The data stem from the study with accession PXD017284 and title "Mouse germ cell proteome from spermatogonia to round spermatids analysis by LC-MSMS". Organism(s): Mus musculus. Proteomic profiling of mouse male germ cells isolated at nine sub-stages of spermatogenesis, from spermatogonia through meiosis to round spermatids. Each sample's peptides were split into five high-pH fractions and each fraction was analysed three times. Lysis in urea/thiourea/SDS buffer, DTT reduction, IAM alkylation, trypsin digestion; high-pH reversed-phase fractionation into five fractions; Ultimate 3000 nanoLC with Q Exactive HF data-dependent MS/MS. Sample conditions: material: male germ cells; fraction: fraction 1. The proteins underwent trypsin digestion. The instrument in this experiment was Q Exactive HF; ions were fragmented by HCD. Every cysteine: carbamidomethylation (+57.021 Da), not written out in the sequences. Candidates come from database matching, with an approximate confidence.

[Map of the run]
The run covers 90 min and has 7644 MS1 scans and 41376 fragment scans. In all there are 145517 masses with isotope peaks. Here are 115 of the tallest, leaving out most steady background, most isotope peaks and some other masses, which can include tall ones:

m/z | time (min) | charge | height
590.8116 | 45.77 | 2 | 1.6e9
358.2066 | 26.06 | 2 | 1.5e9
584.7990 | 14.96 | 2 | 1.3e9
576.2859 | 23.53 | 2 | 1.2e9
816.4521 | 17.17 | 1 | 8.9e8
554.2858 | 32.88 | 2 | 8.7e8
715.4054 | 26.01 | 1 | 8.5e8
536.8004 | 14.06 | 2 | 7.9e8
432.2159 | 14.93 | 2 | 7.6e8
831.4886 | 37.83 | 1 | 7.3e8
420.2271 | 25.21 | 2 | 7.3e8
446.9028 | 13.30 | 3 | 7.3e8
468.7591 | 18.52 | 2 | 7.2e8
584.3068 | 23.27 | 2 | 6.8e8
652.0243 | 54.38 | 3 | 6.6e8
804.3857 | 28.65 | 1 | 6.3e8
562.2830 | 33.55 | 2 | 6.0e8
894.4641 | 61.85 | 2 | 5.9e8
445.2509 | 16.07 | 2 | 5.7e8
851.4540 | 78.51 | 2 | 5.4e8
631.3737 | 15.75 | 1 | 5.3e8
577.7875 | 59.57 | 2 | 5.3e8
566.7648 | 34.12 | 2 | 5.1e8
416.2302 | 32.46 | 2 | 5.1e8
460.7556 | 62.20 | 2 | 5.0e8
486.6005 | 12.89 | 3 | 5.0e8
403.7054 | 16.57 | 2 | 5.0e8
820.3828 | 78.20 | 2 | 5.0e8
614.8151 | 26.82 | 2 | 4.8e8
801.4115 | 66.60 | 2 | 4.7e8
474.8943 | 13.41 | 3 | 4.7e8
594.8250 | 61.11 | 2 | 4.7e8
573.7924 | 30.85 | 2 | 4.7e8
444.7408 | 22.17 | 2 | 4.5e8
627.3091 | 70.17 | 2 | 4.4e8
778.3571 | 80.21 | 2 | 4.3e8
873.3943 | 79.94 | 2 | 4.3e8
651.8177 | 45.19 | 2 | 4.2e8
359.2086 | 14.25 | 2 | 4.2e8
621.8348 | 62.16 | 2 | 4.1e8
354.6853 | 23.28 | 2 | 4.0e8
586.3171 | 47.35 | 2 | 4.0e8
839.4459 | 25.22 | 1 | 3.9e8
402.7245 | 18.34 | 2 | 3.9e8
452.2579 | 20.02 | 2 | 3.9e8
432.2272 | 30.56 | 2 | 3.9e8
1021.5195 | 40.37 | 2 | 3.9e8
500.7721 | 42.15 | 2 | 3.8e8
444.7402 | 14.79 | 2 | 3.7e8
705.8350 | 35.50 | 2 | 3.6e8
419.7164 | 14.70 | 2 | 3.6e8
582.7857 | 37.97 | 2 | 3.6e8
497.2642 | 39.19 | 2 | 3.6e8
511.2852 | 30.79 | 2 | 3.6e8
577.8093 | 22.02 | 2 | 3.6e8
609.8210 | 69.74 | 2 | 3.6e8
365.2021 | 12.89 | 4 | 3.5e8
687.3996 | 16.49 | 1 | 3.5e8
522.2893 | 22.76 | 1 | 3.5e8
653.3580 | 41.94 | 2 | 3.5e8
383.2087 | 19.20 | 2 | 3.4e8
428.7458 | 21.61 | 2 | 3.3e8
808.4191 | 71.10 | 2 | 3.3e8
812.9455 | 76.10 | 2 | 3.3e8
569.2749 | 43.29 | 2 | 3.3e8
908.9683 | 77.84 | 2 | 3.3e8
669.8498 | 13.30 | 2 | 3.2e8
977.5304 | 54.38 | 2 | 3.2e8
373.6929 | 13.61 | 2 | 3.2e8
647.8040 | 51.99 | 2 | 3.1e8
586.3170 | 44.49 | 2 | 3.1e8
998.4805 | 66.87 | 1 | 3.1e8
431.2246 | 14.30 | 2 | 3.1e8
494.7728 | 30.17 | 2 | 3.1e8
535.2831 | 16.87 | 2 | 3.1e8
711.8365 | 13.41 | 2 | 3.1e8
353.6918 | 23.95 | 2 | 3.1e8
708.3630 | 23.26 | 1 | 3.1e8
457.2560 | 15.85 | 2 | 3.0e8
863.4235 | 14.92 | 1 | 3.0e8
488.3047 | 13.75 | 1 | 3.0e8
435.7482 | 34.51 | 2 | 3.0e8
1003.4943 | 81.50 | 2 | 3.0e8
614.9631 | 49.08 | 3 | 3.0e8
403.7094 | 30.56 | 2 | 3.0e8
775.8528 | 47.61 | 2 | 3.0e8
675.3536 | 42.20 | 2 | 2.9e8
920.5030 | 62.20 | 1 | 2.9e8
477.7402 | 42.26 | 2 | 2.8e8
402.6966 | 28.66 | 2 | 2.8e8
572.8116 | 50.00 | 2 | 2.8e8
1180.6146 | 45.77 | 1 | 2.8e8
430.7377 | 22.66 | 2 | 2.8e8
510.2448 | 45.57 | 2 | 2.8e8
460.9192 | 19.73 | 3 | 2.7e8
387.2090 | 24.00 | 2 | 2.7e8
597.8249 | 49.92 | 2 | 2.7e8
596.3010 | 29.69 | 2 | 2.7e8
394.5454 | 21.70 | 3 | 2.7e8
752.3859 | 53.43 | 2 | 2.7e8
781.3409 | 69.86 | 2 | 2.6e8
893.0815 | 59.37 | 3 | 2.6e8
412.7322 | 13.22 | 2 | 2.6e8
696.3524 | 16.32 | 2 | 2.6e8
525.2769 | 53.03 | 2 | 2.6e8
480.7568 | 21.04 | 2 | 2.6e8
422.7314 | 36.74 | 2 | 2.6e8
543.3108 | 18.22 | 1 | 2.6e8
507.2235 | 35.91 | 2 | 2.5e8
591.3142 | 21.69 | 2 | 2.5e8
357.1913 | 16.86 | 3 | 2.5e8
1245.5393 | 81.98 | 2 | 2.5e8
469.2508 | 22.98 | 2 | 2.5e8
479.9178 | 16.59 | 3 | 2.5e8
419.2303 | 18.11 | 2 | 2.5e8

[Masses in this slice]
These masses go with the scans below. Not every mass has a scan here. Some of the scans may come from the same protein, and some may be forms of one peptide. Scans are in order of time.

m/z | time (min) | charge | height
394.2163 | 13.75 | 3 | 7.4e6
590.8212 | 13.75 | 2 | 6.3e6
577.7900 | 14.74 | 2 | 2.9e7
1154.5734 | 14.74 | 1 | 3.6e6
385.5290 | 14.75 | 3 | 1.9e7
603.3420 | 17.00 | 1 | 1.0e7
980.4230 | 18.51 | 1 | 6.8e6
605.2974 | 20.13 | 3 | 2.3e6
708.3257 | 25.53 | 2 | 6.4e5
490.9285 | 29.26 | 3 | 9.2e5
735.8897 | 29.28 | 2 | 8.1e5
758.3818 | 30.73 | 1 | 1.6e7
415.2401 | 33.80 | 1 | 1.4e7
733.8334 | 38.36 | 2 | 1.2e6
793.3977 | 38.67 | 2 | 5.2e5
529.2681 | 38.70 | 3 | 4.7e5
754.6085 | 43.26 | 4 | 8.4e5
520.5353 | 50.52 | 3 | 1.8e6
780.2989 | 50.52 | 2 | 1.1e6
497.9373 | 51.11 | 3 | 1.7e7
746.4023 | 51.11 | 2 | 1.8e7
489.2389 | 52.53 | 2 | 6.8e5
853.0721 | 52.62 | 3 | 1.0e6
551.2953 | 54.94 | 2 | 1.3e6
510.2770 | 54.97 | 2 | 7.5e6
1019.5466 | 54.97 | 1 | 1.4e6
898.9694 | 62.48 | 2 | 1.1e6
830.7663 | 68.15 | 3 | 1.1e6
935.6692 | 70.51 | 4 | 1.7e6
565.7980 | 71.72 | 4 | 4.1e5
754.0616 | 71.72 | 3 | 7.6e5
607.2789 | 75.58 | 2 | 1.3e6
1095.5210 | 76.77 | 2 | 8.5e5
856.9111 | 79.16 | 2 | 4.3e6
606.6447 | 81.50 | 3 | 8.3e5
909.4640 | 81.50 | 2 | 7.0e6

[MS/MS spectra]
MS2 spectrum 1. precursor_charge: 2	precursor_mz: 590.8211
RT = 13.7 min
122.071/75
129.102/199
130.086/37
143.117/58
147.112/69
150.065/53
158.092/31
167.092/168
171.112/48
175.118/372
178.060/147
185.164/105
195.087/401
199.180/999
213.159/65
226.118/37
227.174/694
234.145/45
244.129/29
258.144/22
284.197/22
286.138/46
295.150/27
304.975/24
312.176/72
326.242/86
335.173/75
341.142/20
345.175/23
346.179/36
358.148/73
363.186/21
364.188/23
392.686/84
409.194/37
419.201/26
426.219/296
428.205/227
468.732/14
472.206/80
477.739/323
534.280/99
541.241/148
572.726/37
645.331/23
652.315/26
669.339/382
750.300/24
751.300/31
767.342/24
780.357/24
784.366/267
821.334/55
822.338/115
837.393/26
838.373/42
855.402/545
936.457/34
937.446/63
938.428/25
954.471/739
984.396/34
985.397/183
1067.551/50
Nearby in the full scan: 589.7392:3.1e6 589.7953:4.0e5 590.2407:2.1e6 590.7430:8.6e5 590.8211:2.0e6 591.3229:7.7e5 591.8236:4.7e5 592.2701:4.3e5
Candidate: IIVADKDNHR
Confidence: 0.99
Protein: E3 ubiquitin-protein ligase TRIM71 (Trim71, Q1PSW8)
Ions assigned:
mz,ion
199.180,a2+
954.471,y8+
227.174,b2+
855.402,y7+
669.339,y5+
175.118,y1+
477.739,y8++
426.219,y3+
784.366,y6+
428.205,y7++
541.241,y4+
185.164,int(IV-CO)
534.280,y9++
326.242,b3+
392.686,y6++
335.173,y5++
312.176,y2+
213.159,int(IV)
937.446,y8-NH3+
143.117,int(VA-CO)
1067.551,y9+
171.112,int(VA)
286.138,int(VAD)
838.373,y7-NH3+
409.194,y3-NH3+
936.457,y8-H2O+
158.092,y1-NH3+
244.129,int(DK)
295.150,y2-NH3+
419.201,y7-H2O++
837.393,y7-H2O+
652.315,y5-NH3+
767.342,y6-NH3+
284.197,int(IVA)
468.732,y8-H2O++

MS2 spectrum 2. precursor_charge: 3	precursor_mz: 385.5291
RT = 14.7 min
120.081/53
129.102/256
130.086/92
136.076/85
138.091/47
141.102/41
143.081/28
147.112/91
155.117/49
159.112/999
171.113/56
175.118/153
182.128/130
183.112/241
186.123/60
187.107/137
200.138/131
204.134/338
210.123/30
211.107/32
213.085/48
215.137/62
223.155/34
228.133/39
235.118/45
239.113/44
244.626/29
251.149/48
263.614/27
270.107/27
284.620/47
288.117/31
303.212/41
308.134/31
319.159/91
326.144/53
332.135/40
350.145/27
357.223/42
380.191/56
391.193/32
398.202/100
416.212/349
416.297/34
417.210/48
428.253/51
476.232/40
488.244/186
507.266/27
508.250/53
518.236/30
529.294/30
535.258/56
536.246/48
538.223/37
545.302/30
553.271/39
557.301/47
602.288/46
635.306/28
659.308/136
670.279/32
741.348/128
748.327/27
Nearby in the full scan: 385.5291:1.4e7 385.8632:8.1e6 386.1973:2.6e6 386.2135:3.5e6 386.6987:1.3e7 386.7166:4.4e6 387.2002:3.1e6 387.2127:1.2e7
Candidate: SVQVSTHPDGK
Confidence: 0.99
Protein: Elongator complex protein 1 (Elp1, Q7TT37)
Ions assigned:
mz,ion
159.112,a2+
416.212,y4+
204.134,y2+
129.102,y1-H2O+
187.107,b2+
200.138,int(VQ-CO)
741.348,y7+
398.202,y4-H2O+
130.086,y1-NH3+
319.159,y3+
147.112,y1+
186.123,y2-H2O+
535.258,y5-H2O+
326.144,int(STH)
213.085,int(PD)
536.246,y5-NH3+
235.118,int(HP)
239.113,int(TH)
476.232,b9++
228.133,int(VQ)
553.271,y5+
308.134,int(STH-H2O)
270.107,int(PDG)
350.145,int(HPD)

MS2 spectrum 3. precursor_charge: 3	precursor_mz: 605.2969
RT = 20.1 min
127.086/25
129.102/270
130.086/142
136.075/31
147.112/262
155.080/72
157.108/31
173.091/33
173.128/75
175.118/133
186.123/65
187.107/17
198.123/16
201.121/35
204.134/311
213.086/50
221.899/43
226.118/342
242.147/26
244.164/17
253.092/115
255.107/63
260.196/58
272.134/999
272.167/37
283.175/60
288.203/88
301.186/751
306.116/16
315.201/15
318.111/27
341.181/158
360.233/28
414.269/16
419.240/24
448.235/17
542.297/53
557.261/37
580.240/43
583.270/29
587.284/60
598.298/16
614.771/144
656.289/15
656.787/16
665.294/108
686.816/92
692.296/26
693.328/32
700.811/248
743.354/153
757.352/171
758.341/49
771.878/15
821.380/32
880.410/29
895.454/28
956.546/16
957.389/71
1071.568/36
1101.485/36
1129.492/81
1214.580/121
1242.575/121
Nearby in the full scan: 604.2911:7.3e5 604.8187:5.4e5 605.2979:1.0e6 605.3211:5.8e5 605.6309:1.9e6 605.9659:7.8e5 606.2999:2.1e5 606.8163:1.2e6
Candidate: RDPPRETCTDTALPGK
Confidence: 0.99
Protein: Lamina-associated polypeptide 2, isoforms alpha/zeta (Tmpo, Q61033)
Ions assigned:
mz,ion
272.134,b2+
301.186,y3+
204.134,y2+
129.102,y1-H2O+
147.112,y1+
700.811,b12++
757.352,b13++
614.771,b10++
130.086,y1-NH3+
665.294,b11++
155.080,int(PG)
186.123,y2-H2O+
255.107,b2-NH3+
283.175,y3-H2O+
213.086,int(DP)
557.261,b9++
173.091,int(TA)
692.296,b12-NH3++
127.086,int(PG-CO)
187.107,y2-NH3+
414.269,y4+
656.787,b11-H2O++ isotope
656.289,b11-H2O++
771.878,y14++

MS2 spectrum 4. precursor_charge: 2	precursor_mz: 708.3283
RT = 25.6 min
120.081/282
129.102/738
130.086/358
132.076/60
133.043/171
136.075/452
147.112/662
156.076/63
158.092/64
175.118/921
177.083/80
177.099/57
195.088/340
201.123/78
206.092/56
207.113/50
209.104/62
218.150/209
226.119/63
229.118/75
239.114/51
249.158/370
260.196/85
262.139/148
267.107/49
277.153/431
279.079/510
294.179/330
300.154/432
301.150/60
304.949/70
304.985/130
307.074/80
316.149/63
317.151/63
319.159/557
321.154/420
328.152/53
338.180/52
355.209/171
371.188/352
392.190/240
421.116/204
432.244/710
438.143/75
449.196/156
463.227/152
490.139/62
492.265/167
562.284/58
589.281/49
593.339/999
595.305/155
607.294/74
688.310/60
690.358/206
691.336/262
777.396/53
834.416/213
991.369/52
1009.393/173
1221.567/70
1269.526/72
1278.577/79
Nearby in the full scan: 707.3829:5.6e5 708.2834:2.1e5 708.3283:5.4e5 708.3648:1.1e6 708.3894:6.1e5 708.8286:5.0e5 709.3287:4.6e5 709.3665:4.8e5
Candidate: HGPSQDGDNTIFK
Confidence: 0.90
Protein: Interferon regulatory factor 5 (Irf5, P56477)
Ions assigned:
mz,ion
129.102,y1-H2O+
147.112,y1+
277.153,y2-NH3+
130.086,y1-NH3+
195.088,b2+
294.179,y2+
120.081,imm. F
1009.393,b10+
1278.577,y12+
1269.526,b12+
1221.567,y11+
991.369,b10-H2O+

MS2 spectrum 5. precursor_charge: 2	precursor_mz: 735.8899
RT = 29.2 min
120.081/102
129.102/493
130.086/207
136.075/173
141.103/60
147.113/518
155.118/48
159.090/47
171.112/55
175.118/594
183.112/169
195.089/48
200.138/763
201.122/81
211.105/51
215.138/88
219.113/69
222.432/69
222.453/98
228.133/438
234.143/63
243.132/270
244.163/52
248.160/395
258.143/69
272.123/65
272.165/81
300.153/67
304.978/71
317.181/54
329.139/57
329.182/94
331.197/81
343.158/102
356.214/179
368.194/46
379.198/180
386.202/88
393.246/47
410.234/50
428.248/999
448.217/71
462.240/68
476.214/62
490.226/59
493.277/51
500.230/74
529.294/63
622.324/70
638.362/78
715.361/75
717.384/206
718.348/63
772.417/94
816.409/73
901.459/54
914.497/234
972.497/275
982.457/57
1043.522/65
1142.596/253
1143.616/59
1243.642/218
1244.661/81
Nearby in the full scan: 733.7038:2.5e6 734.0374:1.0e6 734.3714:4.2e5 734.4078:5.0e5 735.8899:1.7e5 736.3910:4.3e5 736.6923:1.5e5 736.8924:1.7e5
Candidate: NLTGLAEDKTPPSK
Confidence: 0.99
Protein: E3 ubiquitin-protein ligase makorin-2 (Mkrn2, Q9ERV1)
Ions assigned:
mz,ion
428.248,y4+
200.138,a2+
147.113,y1+
129.102,y1-H2O+
228.133,b2+
972.497,y9+
1142.596,y11+
1243.642,y12+
130.086,y1-NH3+
329.182,b3+
772.417,y7+
386.202,b4+
215.138,int(LT)
331.197,y3+
622.324,y12++
1043.522,b10+
529.294,y5+
234.143,y2+
171.112,int(GL)
901.459,y8+
211.105,b2-NH3+
410.234,y4-H2O+
368.194,b4-H2O+

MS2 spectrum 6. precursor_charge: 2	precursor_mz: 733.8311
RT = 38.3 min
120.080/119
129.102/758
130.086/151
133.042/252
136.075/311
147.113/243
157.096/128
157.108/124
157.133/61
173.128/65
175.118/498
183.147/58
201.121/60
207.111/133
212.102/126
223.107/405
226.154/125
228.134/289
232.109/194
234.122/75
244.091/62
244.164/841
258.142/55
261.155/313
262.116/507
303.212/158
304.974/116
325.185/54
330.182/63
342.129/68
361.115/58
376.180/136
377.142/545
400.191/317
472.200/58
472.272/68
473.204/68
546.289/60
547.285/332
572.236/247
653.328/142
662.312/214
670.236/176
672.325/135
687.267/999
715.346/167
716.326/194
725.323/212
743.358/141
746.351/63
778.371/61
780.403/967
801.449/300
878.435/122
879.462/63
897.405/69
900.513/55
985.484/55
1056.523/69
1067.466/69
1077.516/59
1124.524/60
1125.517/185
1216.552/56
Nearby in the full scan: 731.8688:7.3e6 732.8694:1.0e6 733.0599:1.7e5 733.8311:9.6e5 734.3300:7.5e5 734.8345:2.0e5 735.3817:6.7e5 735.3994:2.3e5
Candidate: none found

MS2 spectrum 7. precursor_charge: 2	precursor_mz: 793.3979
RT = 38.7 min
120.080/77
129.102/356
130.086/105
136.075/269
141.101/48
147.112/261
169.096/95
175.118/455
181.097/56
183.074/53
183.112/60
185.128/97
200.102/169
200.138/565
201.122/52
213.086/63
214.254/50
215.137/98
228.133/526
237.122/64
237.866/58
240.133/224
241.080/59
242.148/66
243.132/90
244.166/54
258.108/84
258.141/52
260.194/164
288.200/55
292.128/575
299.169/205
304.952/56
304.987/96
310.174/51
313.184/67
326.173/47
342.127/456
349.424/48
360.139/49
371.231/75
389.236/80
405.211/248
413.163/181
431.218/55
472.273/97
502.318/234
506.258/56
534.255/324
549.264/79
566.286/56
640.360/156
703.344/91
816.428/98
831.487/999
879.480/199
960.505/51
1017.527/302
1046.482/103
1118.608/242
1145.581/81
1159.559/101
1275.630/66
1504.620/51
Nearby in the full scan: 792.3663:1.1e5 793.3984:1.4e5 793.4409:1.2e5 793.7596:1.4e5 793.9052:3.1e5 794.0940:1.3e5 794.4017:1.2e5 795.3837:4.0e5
Candidate: NLAQLN(deam)DIHQQYK
Confidence: 0.95
Protein: Coiled-coil domain-containing protein 134 (Ccdc134, Q8C7V8)
Ions assigned:
mz,ion
200.138,a2+
228.133,b2+
129.102,y1-H2O+
136.075,imm. Y
147.112,y1+
299.169,b3+
130.086,y1-NH3+
1046.482,y8+
1159.559,y9+
816.428,y6+
703.344,y5+
549.264,y4-NH3+
313.184,int(LAQ)
566.286,y4+
310.174,y2+

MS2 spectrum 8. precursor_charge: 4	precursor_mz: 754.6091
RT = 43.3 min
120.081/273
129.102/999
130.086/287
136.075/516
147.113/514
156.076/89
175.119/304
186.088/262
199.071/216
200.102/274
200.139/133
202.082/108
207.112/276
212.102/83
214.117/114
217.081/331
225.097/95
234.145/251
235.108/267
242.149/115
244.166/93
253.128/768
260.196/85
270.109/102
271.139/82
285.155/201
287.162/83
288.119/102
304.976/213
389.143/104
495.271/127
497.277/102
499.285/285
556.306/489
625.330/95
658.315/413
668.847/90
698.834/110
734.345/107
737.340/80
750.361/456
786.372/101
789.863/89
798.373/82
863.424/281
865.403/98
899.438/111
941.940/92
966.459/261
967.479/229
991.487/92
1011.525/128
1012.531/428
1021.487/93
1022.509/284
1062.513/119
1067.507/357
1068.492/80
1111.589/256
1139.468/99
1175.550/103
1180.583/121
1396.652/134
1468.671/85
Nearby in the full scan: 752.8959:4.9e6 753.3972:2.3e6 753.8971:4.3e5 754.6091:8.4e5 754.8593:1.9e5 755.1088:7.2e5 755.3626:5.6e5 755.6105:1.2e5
Candidate: KYEQSNLQAASEAQASELTTN(deam)GHGPPASK
Confidence: 0.95
Protein: DNA polymerase delta subunit 3 (Pold3, Q9EQ28)
Ions assigned:
mz,ion
129.102,y1-H2O+
136.075,imm. Y
147.113,y1+
556.306,y6+
750.361,prec-NH3++++
1067.507,y11+
130.086,y1-NH3+
499.285,y5+
863.424,b7+
966.459,y10+
234.145,y2+
1396.652,y14+
1180.583,y12+
1062.513,b9+
698.834,y14++
734.345,y15++
288.119,int(ASE)
270.109,int(ASE-H2O)
865.403,y9+
941.940,y19++
991.487,b8+
789.863,y16-NH3++
271.139,int(QAA)
798.373,y16++
1068.492,y22-NH3++

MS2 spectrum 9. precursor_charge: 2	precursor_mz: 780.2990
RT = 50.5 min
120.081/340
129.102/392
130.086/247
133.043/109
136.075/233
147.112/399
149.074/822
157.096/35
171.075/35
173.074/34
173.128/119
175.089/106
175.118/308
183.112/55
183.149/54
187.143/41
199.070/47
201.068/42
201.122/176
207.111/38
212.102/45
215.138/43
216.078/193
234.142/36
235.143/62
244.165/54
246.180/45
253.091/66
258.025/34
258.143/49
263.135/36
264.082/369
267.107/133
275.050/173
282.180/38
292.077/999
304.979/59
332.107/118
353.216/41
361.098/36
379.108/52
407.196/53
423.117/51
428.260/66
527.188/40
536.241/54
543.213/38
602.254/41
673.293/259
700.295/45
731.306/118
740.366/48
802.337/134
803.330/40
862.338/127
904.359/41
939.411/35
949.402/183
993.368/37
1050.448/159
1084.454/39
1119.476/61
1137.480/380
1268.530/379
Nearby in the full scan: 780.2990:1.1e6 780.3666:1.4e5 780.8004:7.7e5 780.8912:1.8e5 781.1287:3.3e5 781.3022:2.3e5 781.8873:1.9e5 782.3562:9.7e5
Candidate: MCMSTFEHEMEK
Confidence: 0.99
Protein: E3 ubiquitin-protein ligase makorin-2 (Mkrn2, Q9ERV1)
Ions assigned:
mz,ion
292.077,b2+
147.112,y1+
129.102,y1-H2O+
1137.480,y9+
1268.530,y10+
264.082,a2+
120.081,imm. F
673.293,y5+
130.086,y1-NH3+
949.402,y7+
1050.448,y8+
802.337,y6+
267.107,int(EH)
133.043,imm. C(cam)
1119.476,y9-H2O+
536.241,y4+
407.196,y3+
379.108,int(CMS)
423.117,b3+
258.143,y2-H2O+
527.188,int(EHEM)
543.213,int(FEHE)
361.098,int(CMS-H2O)

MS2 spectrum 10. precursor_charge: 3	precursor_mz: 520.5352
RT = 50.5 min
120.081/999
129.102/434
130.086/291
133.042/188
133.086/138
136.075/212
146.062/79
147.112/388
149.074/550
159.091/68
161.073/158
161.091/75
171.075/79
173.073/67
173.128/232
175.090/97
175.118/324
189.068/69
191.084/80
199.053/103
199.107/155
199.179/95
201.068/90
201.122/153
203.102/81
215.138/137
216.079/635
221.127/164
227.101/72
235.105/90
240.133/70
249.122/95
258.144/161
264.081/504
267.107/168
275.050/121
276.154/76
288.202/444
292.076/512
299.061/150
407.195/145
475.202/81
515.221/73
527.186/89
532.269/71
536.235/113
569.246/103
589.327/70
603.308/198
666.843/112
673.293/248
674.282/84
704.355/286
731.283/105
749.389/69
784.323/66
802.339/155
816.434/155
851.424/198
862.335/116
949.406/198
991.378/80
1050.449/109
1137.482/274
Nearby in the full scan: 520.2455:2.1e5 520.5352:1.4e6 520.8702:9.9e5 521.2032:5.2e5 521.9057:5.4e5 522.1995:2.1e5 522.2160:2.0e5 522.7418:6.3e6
The same neutral mass as scan 9, at another charge and at about the same time. Shared peaks include that scan's y1+, y3+, y4+, y5+, y6+, y7+, y8+ and y9+.
Candidate: MCMSTFEHEMEK
Confidence: 0.99
Protein: E3 ubiquitin-protein ligase makorin-2 (Mkrn2, Q9ERV1)
Ions assigned:
mz,ion
120.081,imm. F
292.076,b2+
264.081,a2+
129.102,y1-H2O+
147.112,y1+
130.086,y1-NH3+
1137.482,y9+
673.293,y5+
949.406,y7+
133.042,imm. C(cam)
258.144,y2-H2O+
802.339,y6+
407.195,y3+
536.235,y4+
1050.449,y8+
569.246,y9++
527.186,int(EHEM)
475.202,y7++
276.154,y2+
515.221,int(TFEH)
784.323,y6-H2O+
Likely also present: GMFTAEDLR [z=2] - y1+ 175.118, b2+ 189.068, y2+ 288.202, y4+ 532.269, y5+ 603.308, y6+ 704.355, y7+ 851.424

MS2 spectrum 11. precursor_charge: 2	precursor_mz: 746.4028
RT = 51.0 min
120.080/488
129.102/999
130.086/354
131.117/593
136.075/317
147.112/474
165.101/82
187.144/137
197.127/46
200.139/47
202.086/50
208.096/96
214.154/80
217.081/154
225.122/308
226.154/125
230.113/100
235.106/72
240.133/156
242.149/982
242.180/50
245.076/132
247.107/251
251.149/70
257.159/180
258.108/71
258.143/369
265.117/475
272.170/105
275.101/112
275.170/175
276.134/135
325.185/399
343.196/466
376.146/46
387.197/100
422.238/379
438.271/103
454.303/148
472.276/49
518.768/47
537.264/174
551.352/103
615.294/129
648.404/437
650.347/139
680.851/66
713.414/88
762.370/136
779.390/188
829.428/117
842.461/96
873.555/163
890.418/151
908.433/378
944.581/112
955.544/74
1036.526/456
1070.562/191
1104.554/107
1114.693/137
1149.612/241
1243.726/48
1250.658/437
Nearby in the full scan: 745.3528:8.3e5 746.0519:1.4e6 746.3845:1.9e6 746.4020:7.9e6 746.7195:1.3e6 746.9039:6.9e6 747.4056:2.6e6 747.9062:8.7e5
Candidate: LQTLKEELDFQK
Confidence: 0.99
Protein: Prelamin-A/C (Lmna, P48678)
Ions assigned:
mz,ion
129.102,y1-H2O+
242.149,b2+
120.080,imm. F
147.112,y1+
343.196,b3+
1036.526,y8+
1250.658,y10+
325.185,b3-H2O+
422.238,y3+
908.433,y7+
258.143,y2-NH3+
130.086,y1-NH3+
225.122,b2-NH3+
1149.612,y9+
1070.562,b9+
779.390,y6+
257.159,y2-H2O+
275.170,y2+
537.264,y4+
890.418,y7-H2O+
650.347,y5+
762.370,y6-NH3+
276.134,int(FQ)
438.271,b4-H2O+
230.113,int(QT)
842.461,b7+
713.414,b6+
214.154,a2+
955.544,b8+
680.851,y11-H2O++
472.276,int(TLKE)
518.768,y8++
Likely also present: EYTDENIQEGLAPKPPPPIK [z=3] - y4+ 454.303, y5+ 551.352, y6+ 648.404, y8+ 873.555, y11+ 1114.693

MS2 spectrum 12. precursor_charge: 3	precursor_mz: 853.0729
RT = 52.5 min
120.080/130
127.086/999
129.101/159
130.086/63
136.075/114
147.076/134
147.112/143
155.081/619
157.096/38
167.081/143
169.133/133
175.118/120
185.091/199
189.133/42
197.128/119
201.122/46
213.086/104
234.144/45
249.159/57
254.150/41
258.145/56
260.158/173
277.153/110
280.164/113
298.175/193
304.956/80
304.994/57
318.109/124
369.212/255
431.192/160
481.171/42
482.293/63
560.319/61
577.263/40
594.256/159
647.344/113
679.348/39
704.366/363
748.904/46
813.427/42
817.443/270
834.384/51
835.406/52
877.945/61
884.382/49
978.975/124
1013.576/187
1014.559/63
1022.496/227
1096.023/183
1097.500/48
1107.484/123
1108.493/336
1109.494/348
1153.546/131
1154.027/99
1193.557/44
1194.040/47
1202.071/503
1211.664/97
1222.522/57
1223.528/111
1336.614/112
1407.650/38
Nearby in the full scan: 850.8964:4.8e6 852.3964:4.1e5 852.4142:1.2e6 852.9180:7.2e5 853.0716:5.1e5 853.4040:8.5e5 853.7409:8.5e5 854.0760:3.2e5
Candidate: GPPDFSSDEEREPTPVLGSGASVGR(me)
Confidence: 0.80
Other candidates: none of these, probability 0.20
Protein: Lamina-associated polypeptide 2, isoforms alpha/zeta (Tmpo, Q61033), if the peptide is right
Ions assigned:
mz,ion
127.086,a2+
155.081,b2+
1202.071,y23++
704.366,y8+
817.443,y9+
1022.496,y20++
185.091,int(PD-CO)
298.175,int(TPV)
1013.576,y11+
1096.023,y21++
129.101,int(VG-CO)
169.133,int(PV-CO)
1153.546,y22++
120.080,imm. F
978.975,y19++
197.128,int(PV)
647.344,y7+
280.164,int(TPV-H2O)
213.086,int(PD)
1211.664,y13+
877.945,y17++
560.319,y6+
258.145,int(LGS)
748.904,y15++
1193.557,y23-NH3++
813.427,y16++
189.133,y1+
157.096,int(VG)

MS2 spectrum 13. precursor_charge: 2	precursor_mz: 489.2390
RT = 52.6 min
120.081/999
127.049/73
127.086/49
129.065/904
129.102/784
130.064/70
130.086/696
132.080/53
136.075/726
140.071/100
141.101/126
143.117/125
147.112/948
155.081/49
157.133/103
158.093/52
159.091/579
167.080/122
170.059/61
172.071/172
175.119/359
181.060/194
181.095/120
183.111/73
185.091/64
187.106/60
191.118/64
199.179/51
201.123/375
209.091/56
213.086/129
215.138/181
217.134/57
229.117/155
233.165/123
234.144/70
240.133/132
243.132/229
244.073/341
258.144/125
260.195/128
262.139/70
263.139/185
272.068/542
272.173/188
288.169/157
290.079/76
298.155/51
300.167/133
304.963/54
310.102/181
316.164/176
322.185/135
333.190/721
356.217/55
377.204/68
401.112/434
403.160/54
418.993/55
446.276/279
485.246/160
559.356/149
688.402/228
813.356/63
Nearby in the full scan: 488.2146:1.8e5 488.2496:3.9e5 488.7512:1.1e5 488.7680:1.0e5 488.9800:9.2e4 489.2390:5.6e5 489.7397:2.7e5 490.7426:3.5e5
Candidate: ECELLWK
Confidence: 0.99
Protein: E3 ubiquitin-protein ligase TRIM71 (Trim71, Q1PSW8)
Ions assigned:
mz,ion
147.112,y1+
129.102,y1-H2O+
333.190,y2+
130.086,y1-NH3+
159.091,imm. W
272.068,b2-H2O+
401.112,b3-H2O+
446.276,y3+
688.402,y5+
316.164,y2-NH3+
559.356,y4+
290.079,b2+
813.356,b6-H2O+
356.217,int(ELL)
403.160,int(CEL)

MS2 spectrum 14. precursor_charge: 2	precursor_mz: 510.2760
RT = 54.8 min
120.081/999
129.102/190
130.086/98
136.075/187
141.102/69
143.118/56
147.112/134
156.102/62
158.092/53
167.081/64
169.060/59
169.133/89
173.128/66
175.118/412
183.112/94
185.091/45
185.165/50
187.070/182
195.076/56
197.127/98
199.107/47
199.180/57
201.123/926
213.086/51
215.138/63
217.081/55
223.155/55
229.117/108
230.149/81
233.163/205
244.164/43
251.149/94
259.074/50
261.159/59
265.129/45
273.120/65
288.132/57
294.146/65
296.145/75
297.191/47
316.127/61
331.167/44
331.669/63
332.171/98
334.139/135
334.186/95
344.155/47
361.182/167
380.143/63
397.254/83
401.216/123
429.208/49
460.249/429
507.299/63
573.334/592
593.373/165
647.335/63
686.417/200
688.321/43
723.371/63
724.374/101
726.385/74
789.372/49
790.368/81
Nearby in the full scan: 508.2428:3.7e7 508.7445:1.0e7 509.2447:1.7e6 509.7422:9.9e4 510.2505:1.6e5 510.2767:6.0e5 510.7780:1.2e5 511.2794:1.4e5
Candidate: EGFIIVADR
Confidence: 0.99
Protein: E3 ubiquitin-protein ligase TRIM71 (Trim71, Q1PSW8)
Ions assigned:
mz,ion
120.081,imm. F
573.334,y5+
460.249,y4+
175.118,y1+
233.163,int(FI-CO)
686.417,y6+
187.070,b2+
361.182,y3+
334.139,b3+
273.120,y2-NH3+
316.127,b3-H2O+
169.060,b2-H2O+
261.159,int(FI)
158.092,y1-NH3+
429.208,b4-H2O+
344.155,y3-NH3+

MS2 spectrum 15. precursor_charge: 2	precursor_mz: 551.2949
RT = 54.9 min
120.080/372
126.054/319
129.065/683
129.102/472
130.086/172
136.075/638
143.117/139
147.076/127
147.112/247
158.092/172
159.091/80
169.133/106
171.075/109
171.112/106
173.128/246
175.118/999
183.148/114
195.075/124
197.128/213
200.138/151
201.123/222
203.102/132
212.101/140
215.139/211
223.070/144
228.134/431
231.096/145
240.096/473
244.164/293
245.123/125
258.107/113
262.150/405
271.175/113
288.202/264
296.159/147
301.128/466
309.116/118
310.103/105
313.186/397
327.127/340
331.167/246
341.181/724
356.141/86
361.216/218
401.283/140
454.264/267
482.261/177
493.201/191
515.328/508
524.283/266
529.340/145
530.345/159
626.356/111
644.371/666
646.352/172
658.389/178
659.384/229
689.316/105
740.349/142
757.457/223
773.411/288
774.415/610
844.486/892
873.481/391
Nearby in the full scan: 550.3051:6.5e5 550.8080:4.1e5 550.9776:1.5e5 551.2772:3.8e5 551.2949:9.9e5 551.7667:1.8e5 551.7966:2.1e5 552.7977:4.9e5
Candidate: EQSLENLIR
Confidence: 0.99
Protein: Diphthine methyl ester synthase (Dph5, Q9CWQ0)
Ions assigned:
mz,ion
175.118,y1+
844.486,y7+
644.371,y5+
515.328,y4+
240.096,b2-H2O+
327.127,b3-H2O+
288.202,y2+
757.457,y6+
158.092,y1-NH3+
401.283,y3+
258.107,b2+
271.175,y2-NH3+
626.356,y5-H2O+
Likely also present: GGIVDEGALLR [z=2] - b3+ 228.134, y5+ 529.340, y6+ 658.389, y7+ 773.411

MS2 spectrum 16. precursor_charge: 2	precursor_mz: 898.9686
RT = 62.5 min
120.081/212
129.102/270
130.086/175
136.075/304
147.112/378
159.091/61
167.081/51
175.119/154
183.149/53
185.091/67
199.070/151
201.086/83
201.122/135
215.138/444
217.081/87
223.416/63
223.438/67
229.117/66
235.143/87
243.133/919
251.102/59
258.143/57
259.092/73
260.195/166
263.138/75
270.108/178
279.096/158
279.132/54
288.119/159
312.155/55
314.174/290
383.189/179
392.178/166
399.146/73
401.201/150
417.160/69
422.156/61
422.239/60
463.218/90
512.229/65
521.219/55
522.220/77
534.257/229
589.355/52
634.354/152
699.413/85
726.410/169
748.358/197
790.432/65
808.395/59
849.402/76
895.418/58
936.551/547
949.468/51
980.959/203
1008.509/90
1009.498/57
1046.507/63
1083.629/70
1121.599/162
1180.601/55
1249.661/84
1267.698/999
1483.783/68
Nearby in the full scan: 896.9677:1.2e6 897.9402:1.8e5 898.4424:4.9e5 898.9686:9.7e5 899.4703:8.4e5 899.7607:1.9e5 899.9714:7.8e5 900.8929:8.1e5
Candidate: IEASEPSFPLHESILK
Confidence: 0.99
Protein: Lamina-associated polypeptide 2, isoforms alpha/zeta (Tmpo, Q61033)
Ions assigned:
mz,ion
1267.698,y11+
243.133,b2+
936.551,y8+
215.138,a2+
147.112,y1+
314.174,b3+
129.102,y1-H2O+
120.081,imm. F
383.189,b4-H2O+
270.108,int(EAS-H2O)
130.086,y1-NH3+
726.410,y6+
260.195,y2+
288.119,int(EAS)
634.354,y11++
199.070,int(SE-H2O)
401.201,b4+
201.122,int(SI)
217.081,int(SE)
201.086,int(EA)
1083.629,y9+
417.160,int(EASE)
1483.783,y13+
185.091,int(PS)
512.229,b5-H2O+
589.355,y5+
167.081,int(PS-H2O)

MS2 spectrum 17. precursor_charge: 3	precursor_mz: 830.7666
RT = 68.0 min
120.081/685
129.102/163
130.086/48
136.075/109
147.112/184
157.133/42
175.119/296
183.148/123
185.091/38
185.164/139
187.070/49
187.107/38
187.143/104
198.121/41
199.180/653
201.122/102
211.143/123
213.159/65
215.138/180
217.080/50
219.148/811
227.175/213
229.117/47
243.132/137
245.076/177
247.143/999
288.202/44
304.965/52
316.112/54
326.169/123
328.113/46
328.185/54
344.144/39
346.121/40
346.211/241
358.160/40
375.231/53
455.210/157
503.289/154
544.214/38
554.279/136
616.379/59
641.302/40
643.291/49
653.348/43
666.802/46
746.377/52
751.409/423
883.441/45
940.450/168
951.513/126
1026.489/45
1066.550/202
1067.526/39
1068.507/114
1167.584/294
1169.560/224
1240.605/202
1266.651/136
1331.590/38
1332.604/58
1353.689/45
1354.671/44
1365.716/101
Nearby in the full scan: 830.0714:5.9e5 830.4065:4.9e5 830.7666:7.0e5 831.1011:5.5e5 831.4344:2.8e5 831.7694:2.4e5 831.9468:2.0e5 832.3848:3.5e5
Candidate: LIEESPIDEVVVTN(deam)TVPHELQK
Confidence: 0.90
Protein: Phosphoribosyl pyrophosphate synthase-associated protein 1 (Prpsap1, Q9D0M1)
Ions assigned:
mz,ion
199.180,a2+
751.409,y6+
1167.584,y10+
227.175,b2+
1066.550,y9+
147.112,y1+
129.102,y1-H2O+
455.210,int(PIDE)
1266.651,y11+
554.279,b5-H2O+
951.513,y8+
326.169,int(PID)
1365.716,y12+
328.185,int(EVV)
130.086,y1-NH3+
328.113,int(EES-H2O)
1026.489,b9+
653.348,int(PIDEVV)
346.121,int(EES)
358.160,int(IDE)
344.144,int(DEV)

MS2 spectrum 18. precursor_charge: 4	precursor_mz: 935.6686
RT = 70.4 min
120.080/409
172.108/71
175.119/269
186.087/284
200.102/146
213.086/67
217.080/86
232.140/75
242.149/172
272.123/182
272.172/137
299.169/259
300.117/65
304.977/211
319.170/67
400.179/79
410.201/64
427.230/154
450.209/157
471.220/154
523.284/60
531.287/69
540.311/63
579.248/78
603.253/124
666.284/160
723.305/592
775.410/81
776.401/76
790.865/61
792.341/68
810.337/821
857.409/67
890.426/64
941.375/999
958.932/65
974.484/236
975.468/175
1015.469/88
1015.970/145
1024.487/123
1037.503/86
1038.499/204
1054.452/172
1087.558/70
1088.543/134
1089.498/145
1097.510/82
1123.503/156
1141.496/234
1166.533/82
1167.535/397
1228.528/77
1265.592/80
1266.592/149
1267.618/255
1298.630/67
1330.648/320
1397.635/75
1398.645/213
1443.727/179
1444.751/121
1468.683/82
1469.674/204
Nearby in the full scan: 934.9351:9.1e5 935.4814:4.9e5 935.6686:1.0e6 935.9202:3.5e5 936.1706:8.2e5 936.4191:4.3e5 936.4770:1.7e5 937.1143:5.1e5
Candidate: QAPQVHVDHEVAHGPESDLFSETSSIMSGSEMSGR as its M+1 isotope
Confidence: 0.90
Protein: Elongator complex protein 1 (Elp1, Q7TT37)
Ions assigned:
mz,ion
941.375,y9+
810.337,y8+
723.305,y7+
120.080,imm. F
175.119,y1+
1141.496,y11+
1054.452,y10+
666.284,y6+
450.209,y4+
1123.503,b10-H2O+
200.102,b2+
1015.970,b19-NH3++ isotope
1015.469,b19-NH3++
217.080,int(ES)
1097.510,b20++
579.248,y5+
1228.528,y12+
232.140,y2+
172.108,a2+
319.170,y3+
857.409,b16-H2O++
958.932,b18-NH3++

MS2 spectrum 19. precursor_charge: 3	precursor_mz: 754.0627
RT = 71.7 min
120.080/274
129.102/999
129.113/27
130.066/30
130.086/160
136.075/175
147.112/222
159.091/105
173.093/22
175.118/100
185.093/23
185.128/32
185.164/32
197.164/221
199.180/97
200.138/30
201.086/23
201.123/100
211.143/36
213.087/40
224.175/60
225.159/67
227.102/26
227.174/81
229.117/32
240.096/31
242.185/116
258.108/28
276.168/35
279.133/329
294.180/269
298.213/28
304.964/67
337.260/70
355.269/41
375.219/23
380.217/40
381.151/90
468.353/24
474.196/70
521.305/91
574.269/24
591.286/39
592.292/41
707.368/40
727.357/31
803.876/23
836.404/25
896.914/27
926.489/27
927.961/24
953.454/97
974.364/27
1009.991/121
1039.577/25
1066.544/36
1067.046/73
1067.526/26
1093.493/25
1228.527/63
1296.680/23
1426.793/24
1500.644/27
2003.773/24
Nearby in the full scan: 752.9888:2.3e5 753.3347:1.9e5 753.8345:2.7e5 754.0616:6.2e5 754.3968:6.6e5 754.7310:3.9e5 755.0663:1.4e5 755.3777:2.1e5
Candidate: KLILADREEVEQEADNIFK
Confidence: 0.99
Protein: Diphthine methyl ester synthase (Dph5, Q9CWQ0)
Ions assigned:
mz,ion
129.102,y1-H2O+
120.080,imm. F
294.180,y2+
147.112,y1+
130.086,y1-NH3+
1009.991,y17++
242.185,b2+
953.454,y16++
521.305,y4+
1067.046,y18++ isotope
337.260,b3-H2O+
225.159,b2-NH3+
224.175,b2-H2O+
355.269,b3+
707.368,y6+
1066.544,y18++
276.168,y2-H2O+
298.213,int(ILA)
129.113,imm. R
896.914,y15++
1093.493,y9+
836.404,y7+
468.353,b4+
803.876,y13++

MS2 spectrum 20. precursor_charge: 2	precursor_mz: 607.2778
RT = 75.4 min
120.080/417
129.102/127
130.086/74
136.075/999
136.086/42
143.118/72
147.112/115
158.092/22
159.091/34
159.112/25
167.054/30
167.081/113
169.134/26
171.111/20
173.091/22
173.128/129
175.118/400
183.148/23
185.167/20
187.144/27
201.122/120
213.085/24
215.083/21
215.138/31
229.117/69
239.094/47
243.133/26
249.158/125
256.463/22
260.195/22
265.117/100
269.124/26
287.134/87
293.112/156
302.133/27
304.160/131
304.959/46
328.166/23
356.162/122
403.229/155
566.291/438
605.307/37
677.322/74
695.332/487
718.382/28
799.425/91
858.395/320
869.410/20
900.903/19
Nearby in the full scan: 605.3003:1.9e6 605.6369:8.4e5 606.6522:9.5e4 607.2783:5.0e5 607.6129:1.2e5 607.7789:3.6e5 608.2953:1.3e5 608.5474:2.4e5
Candidate: (pyro)-QMLYEYVER
Confidence: 0.99
Protein: DNA polymerase delta subunit 3 (Pold3, Q9EQ28)
Ions assigned:
mz,ion
136.075,imm. Y
695.332,y5+
566.291,y4+
175.118,y1+
858.395,y6+
293.112,int(YE)
403.229,y3+
304.160,y2+
356.162,b3+
201.122,int(VE-CO)
265.117,int(YE-CO)
287.134,y2-NH3+
677.322,y5-H2O+
229.117,int(VE)
328.166,a3+
158.092,y1-NH3+
215.083,a2+

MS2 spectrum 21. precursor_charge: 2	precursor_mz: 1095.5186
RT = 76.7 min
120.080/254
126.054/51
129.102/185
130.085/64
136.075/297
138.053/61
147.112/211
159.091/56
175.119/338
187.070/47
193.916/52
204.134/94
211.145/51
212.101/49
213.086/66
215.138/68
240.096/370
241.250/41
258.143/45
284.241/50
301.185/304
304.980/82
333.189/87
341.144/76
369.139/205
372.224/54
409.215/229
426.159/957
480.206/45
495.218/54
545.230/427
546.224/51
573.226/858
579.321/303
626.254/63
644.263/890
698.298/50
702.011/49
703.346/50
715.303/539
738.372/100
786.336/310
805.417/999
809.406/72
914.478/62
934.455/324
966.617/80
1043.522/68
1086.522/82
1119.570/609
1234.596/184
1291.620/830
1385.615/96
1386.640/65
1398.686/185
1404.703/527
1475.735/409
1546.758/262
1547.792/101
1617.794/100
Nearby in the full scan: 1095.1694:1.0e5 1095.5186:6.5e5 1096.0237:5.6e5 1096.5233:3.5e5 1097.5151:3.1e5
Candidate: (pyro)-QQEGFAAALGDGKEPEGIFSR
Confidence: 0.99
Protein: Large ribosomal subunit protein bL20m (Mrpl20, Q9CQL4)
Ions assigned:
mz,ion
805.417,y7+
426.159,b4+
644.263,b6+
573.226,b5+
1291.620,y12+
1119.570,y10+
715.303,b7+
1404.703,y13+
545.230,a5+
1475.735,y14+
240.096,b2+
175.119,y1+
934.455,y8+
786.336,b8+
579.321,y5+
120.080,imm. F
409.215,y3+
369.139,b3+
1234.596,y11+
738.372,y14++
1385.615,b14+
1086.522,prec-H2O++
341.144,a3+
809.406,y16++
626.254,b6-H2O+
212.101,a2+
187.070,int(EG)
258.143,int(KE)

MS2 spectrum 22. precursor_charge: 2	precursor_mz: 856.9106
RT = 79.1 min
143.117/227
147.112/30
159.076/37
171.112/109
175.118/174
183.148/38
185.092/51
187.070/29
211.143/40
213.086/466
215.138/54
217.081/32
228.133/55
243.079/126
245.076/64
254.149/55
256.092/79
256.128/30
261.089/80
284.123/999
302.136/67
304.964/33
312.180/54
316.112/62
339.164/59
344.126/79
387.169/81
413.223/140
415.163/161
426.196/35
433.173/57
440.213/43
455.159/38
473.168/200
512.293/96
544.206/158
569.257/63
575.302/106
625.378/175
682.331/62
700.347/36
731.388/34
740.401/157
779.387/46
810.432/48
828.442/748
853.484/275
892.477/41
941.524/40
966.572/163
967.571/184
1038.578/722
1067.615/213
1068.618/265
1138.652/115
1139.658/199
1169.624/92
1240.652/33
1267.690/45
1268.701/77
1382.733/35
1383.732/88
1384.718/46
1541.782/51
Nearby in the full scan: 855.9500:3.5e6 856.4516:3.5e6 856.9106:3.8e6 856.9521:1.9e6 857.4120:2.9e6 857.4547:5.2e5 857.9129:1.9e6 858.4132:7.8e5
Candidate: (ac)-SMPDAMPLPGVGEELK
Confidence: 0.99
Protein: S-adenosylhomocysteine hydrolase-like protein 1 (Ahcyl1, Q80SW1)
Ions assigned:
mz,ion
284.123,int(PDA)
828.442,y8+
1038.578,y10+
473.168,b4+
415.163,int(MPDA)
544.206,b5+
243.079,b2-H2O+
575.302,y5+
1169.624,y11+
261.089,b2+
344.126,int(MPD)
569.257,int(PGVGEE)
316.112,int(GEE)
254.149,int(PGV)
810.432,y8-H2O+
440.213,int(PGVGE)
941.524,y9+
455.159,b4-H2O+
731.388,y7+
1240.652,y12+
147.112,y1+
Likely also present: GIGTDEATIIDIVTHR [z=2] - b2+ 171.112, y1+ 175.118, b3+ 228.133, y3+ 413.223, y4+ 512.293, y5+ 625.378, y6+ 740.401, y7+ 853.484, y8+ 966.572, y9+ 1067.615, y10+ 1138.652, y11+ 1267.690

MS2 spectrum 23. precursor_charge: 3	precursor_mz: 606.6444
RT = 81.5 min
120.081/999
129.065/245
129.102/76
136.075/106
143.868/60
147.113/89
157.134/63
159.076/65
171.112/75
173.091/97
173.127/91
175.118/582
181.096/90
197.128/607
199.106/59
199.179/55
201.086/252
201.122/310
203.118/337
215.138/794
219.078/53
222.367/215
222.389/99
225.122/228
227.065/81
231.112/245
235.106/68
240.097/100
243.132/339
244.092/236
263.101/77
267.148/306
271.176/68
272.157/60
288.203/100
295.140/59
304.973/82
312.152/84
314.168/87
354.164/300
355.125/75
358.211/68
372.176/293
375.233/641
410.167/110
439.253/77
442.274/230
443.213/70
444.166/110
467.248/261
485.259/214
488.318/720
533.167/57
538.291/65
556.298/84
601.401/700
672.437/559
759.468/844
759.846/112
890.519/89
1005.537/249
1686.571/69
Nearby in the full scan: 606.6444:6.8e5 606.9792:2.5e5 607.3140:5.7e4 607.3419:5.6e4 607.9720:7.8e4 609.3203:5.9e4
Candidate: EIEIAEQDMSALISLR
Confidence: 0.99
Protein: S-adenosylhomocysteine hydrolase-like protein 1 (Ahcyl1, Q80SW1)
Ions assigned:
mz,ion
759.468,y7+
215.138,a2+
488.318,y4+
601.401,y5+
375.233,y3+
175.118,y1+
672.437,y6+
243.132,b2+
201.122,int(IS)
354.164,b3-H2O+
372.176,b3+
467.248,b4-H2O+
201.086,int(AE)
1005.537,y9+
244.092,int(QD)
225.122,b2-H2O+
485.259,b4+
288.203,y2+
173.091,int(AE-CO)
173.127,int(IS-CO)
314.168,int(EIA)
556.298,b5+
443.213,int(EIAE)
358.211,y3-NH3+
271.176,y2-NH3+
159.076,int(SA)
538.291,b5-H2O+
219.078,int(MS)

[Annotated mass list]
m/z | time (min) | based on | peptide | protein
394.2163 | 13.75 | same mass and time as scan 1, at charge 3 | IIVADKDNHR | Trim71
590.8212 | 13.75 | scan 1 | IIVADKDNHR | Trim71
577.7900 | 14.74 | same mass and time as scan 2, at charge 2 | SVQVSTHPDGK | Elp1
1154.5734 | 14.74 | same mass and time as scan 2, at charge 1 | SVQVSTHPDGK | Elp1
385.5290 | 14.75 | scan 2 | SVQVSTHPDGK | Elp1
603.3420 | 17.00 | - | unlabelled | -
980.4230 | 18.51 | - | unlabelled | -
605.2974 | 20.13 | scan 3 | RDPPRETCTDTALPGK | Tmpo
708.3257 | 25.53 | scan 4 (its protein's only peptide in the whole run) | HGPSQDGDNTIFK | Irf5 (rests on one peptide)
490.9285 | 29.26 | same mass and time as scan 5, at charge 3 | NLTGLAEDKTPPSK | Mkrn2
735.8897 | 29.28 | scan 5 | NLTGLAEDKTPPSK | Mkrn2
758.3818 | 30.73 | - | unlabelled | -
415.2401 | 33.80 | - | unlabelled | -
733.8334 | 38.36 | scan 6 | unlabelled | -
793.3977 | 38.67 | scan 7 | NLAQLN(deam)DIHQQYK | Ccdc134
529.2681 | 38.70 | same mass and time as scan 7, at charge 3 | NLAQLN(deam)DIHQQYK | Ccdc134
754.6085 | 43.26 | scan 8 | KYEQSNLQAASEAQASELTTN(deam)GHGPPASK | Pold3
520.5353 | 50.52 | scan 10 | MCMSTFEHEMEK | Mkrn2
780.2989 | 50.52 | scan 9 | MCMSTFEHEMEK | Mkrn2
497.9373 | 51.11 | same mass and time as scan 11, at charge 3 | LQTLKEELDFQK | Lmna
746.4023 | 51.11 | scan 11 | LQTLKEELDFQK | Lmna
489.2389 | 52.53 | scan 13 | ECELLWK | Trim71
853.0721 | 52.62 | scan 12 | GPPDFSSDEEREPTPVLGSGASVGR(me) (uncertain) | Tmpo, if the peptide is right
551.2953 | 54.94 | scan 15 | EQSLENLIR | Dph5
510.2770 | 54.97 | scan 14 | EGFIIVADR | Trim71
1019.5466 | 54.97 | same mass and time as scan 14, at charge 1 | EGFIIVADR | Trim71
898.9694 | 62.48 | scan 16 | IEASEPSFPLHESILK | Tmpo
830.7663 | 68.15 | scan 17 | LIEESPIDEVVVTN(deam)TVPHELQK | Prpsap1
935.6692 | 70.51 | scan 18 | QAPQVHVDHEVAHGPESDLFSETSSIMSGSEMSGR as its M+1 isotope | Elp1
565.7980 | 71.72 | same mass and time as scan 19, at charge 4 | KLILADREEVEQEADNIFK | Dph5
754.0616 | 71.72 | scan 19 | KLILADREEVEQEADNIFK | Dph5
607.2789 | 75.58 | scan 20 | (pyro)-QMLYEYVER | Pold3
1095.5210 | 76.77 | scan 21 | (pyro)-QQEGFAAALGDGKEPEGIFSR | Mrpl20
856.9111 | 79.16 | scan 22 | (ac)-SMPDAMPLPGVGEELK | Ahcyl1
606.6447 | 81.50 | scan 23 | EIEIAEQDMSALISLR | Ahcyl1
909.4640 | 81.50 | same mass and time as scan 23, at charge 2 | EIEIAEQDMSALISLR | Ahcyl1

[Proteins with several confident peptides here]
- Scans 1, 13 and 14: 3 peptides of E3 ubiquitin-protein ligase TRIM71 (Trim71, Q1PSW8). These scans cover residues 366-372, 604-612 and 654-663 of its 855 residues.
- Scans 2 and 18: 2 peptides of Elongator complex protein 1 (Elp1, Q7TT37). These scans cover residues 805-815 and 1148-1182 of its 1333 residues.
- Scans 3 and 16: 2 peptides of Lamina-associated polypeptide 2, isoforms alpha/zeta (Tmpo, Q61033). These scans cover residues 247-262 and 484-499 of its 693 residues. Scan 12 may belong here too.
- Scans 5, 9 and 10: 2 peptides of E3 ubiquitin-protein ligase makorin-2 (Mkrn2, Q9ERV1). These scans cover residues 113-126 and 215-226 of its 416 residues.
- Scans 8 and 20: 2 peptides of DNA polymerase delta subunit 3 (Pold3, Q9EQ28). These scans cover residues 39-47 and 153-181 of its 462 residues.
- Scans 15 and 19: 2 peptides of Diphthine methyl ester synthase (Dph5, Q9CWQ0). These scans cover residues 52-70 and 169-177 of its 281 residues.
- Scans 22 and 23: 2 peptides of S-adenosylhomocysteine hydrolase-like protein 1 (Ahcyl1, Q80SW1). These scans cover residues 2-17 and 119-134 of its 530 residues.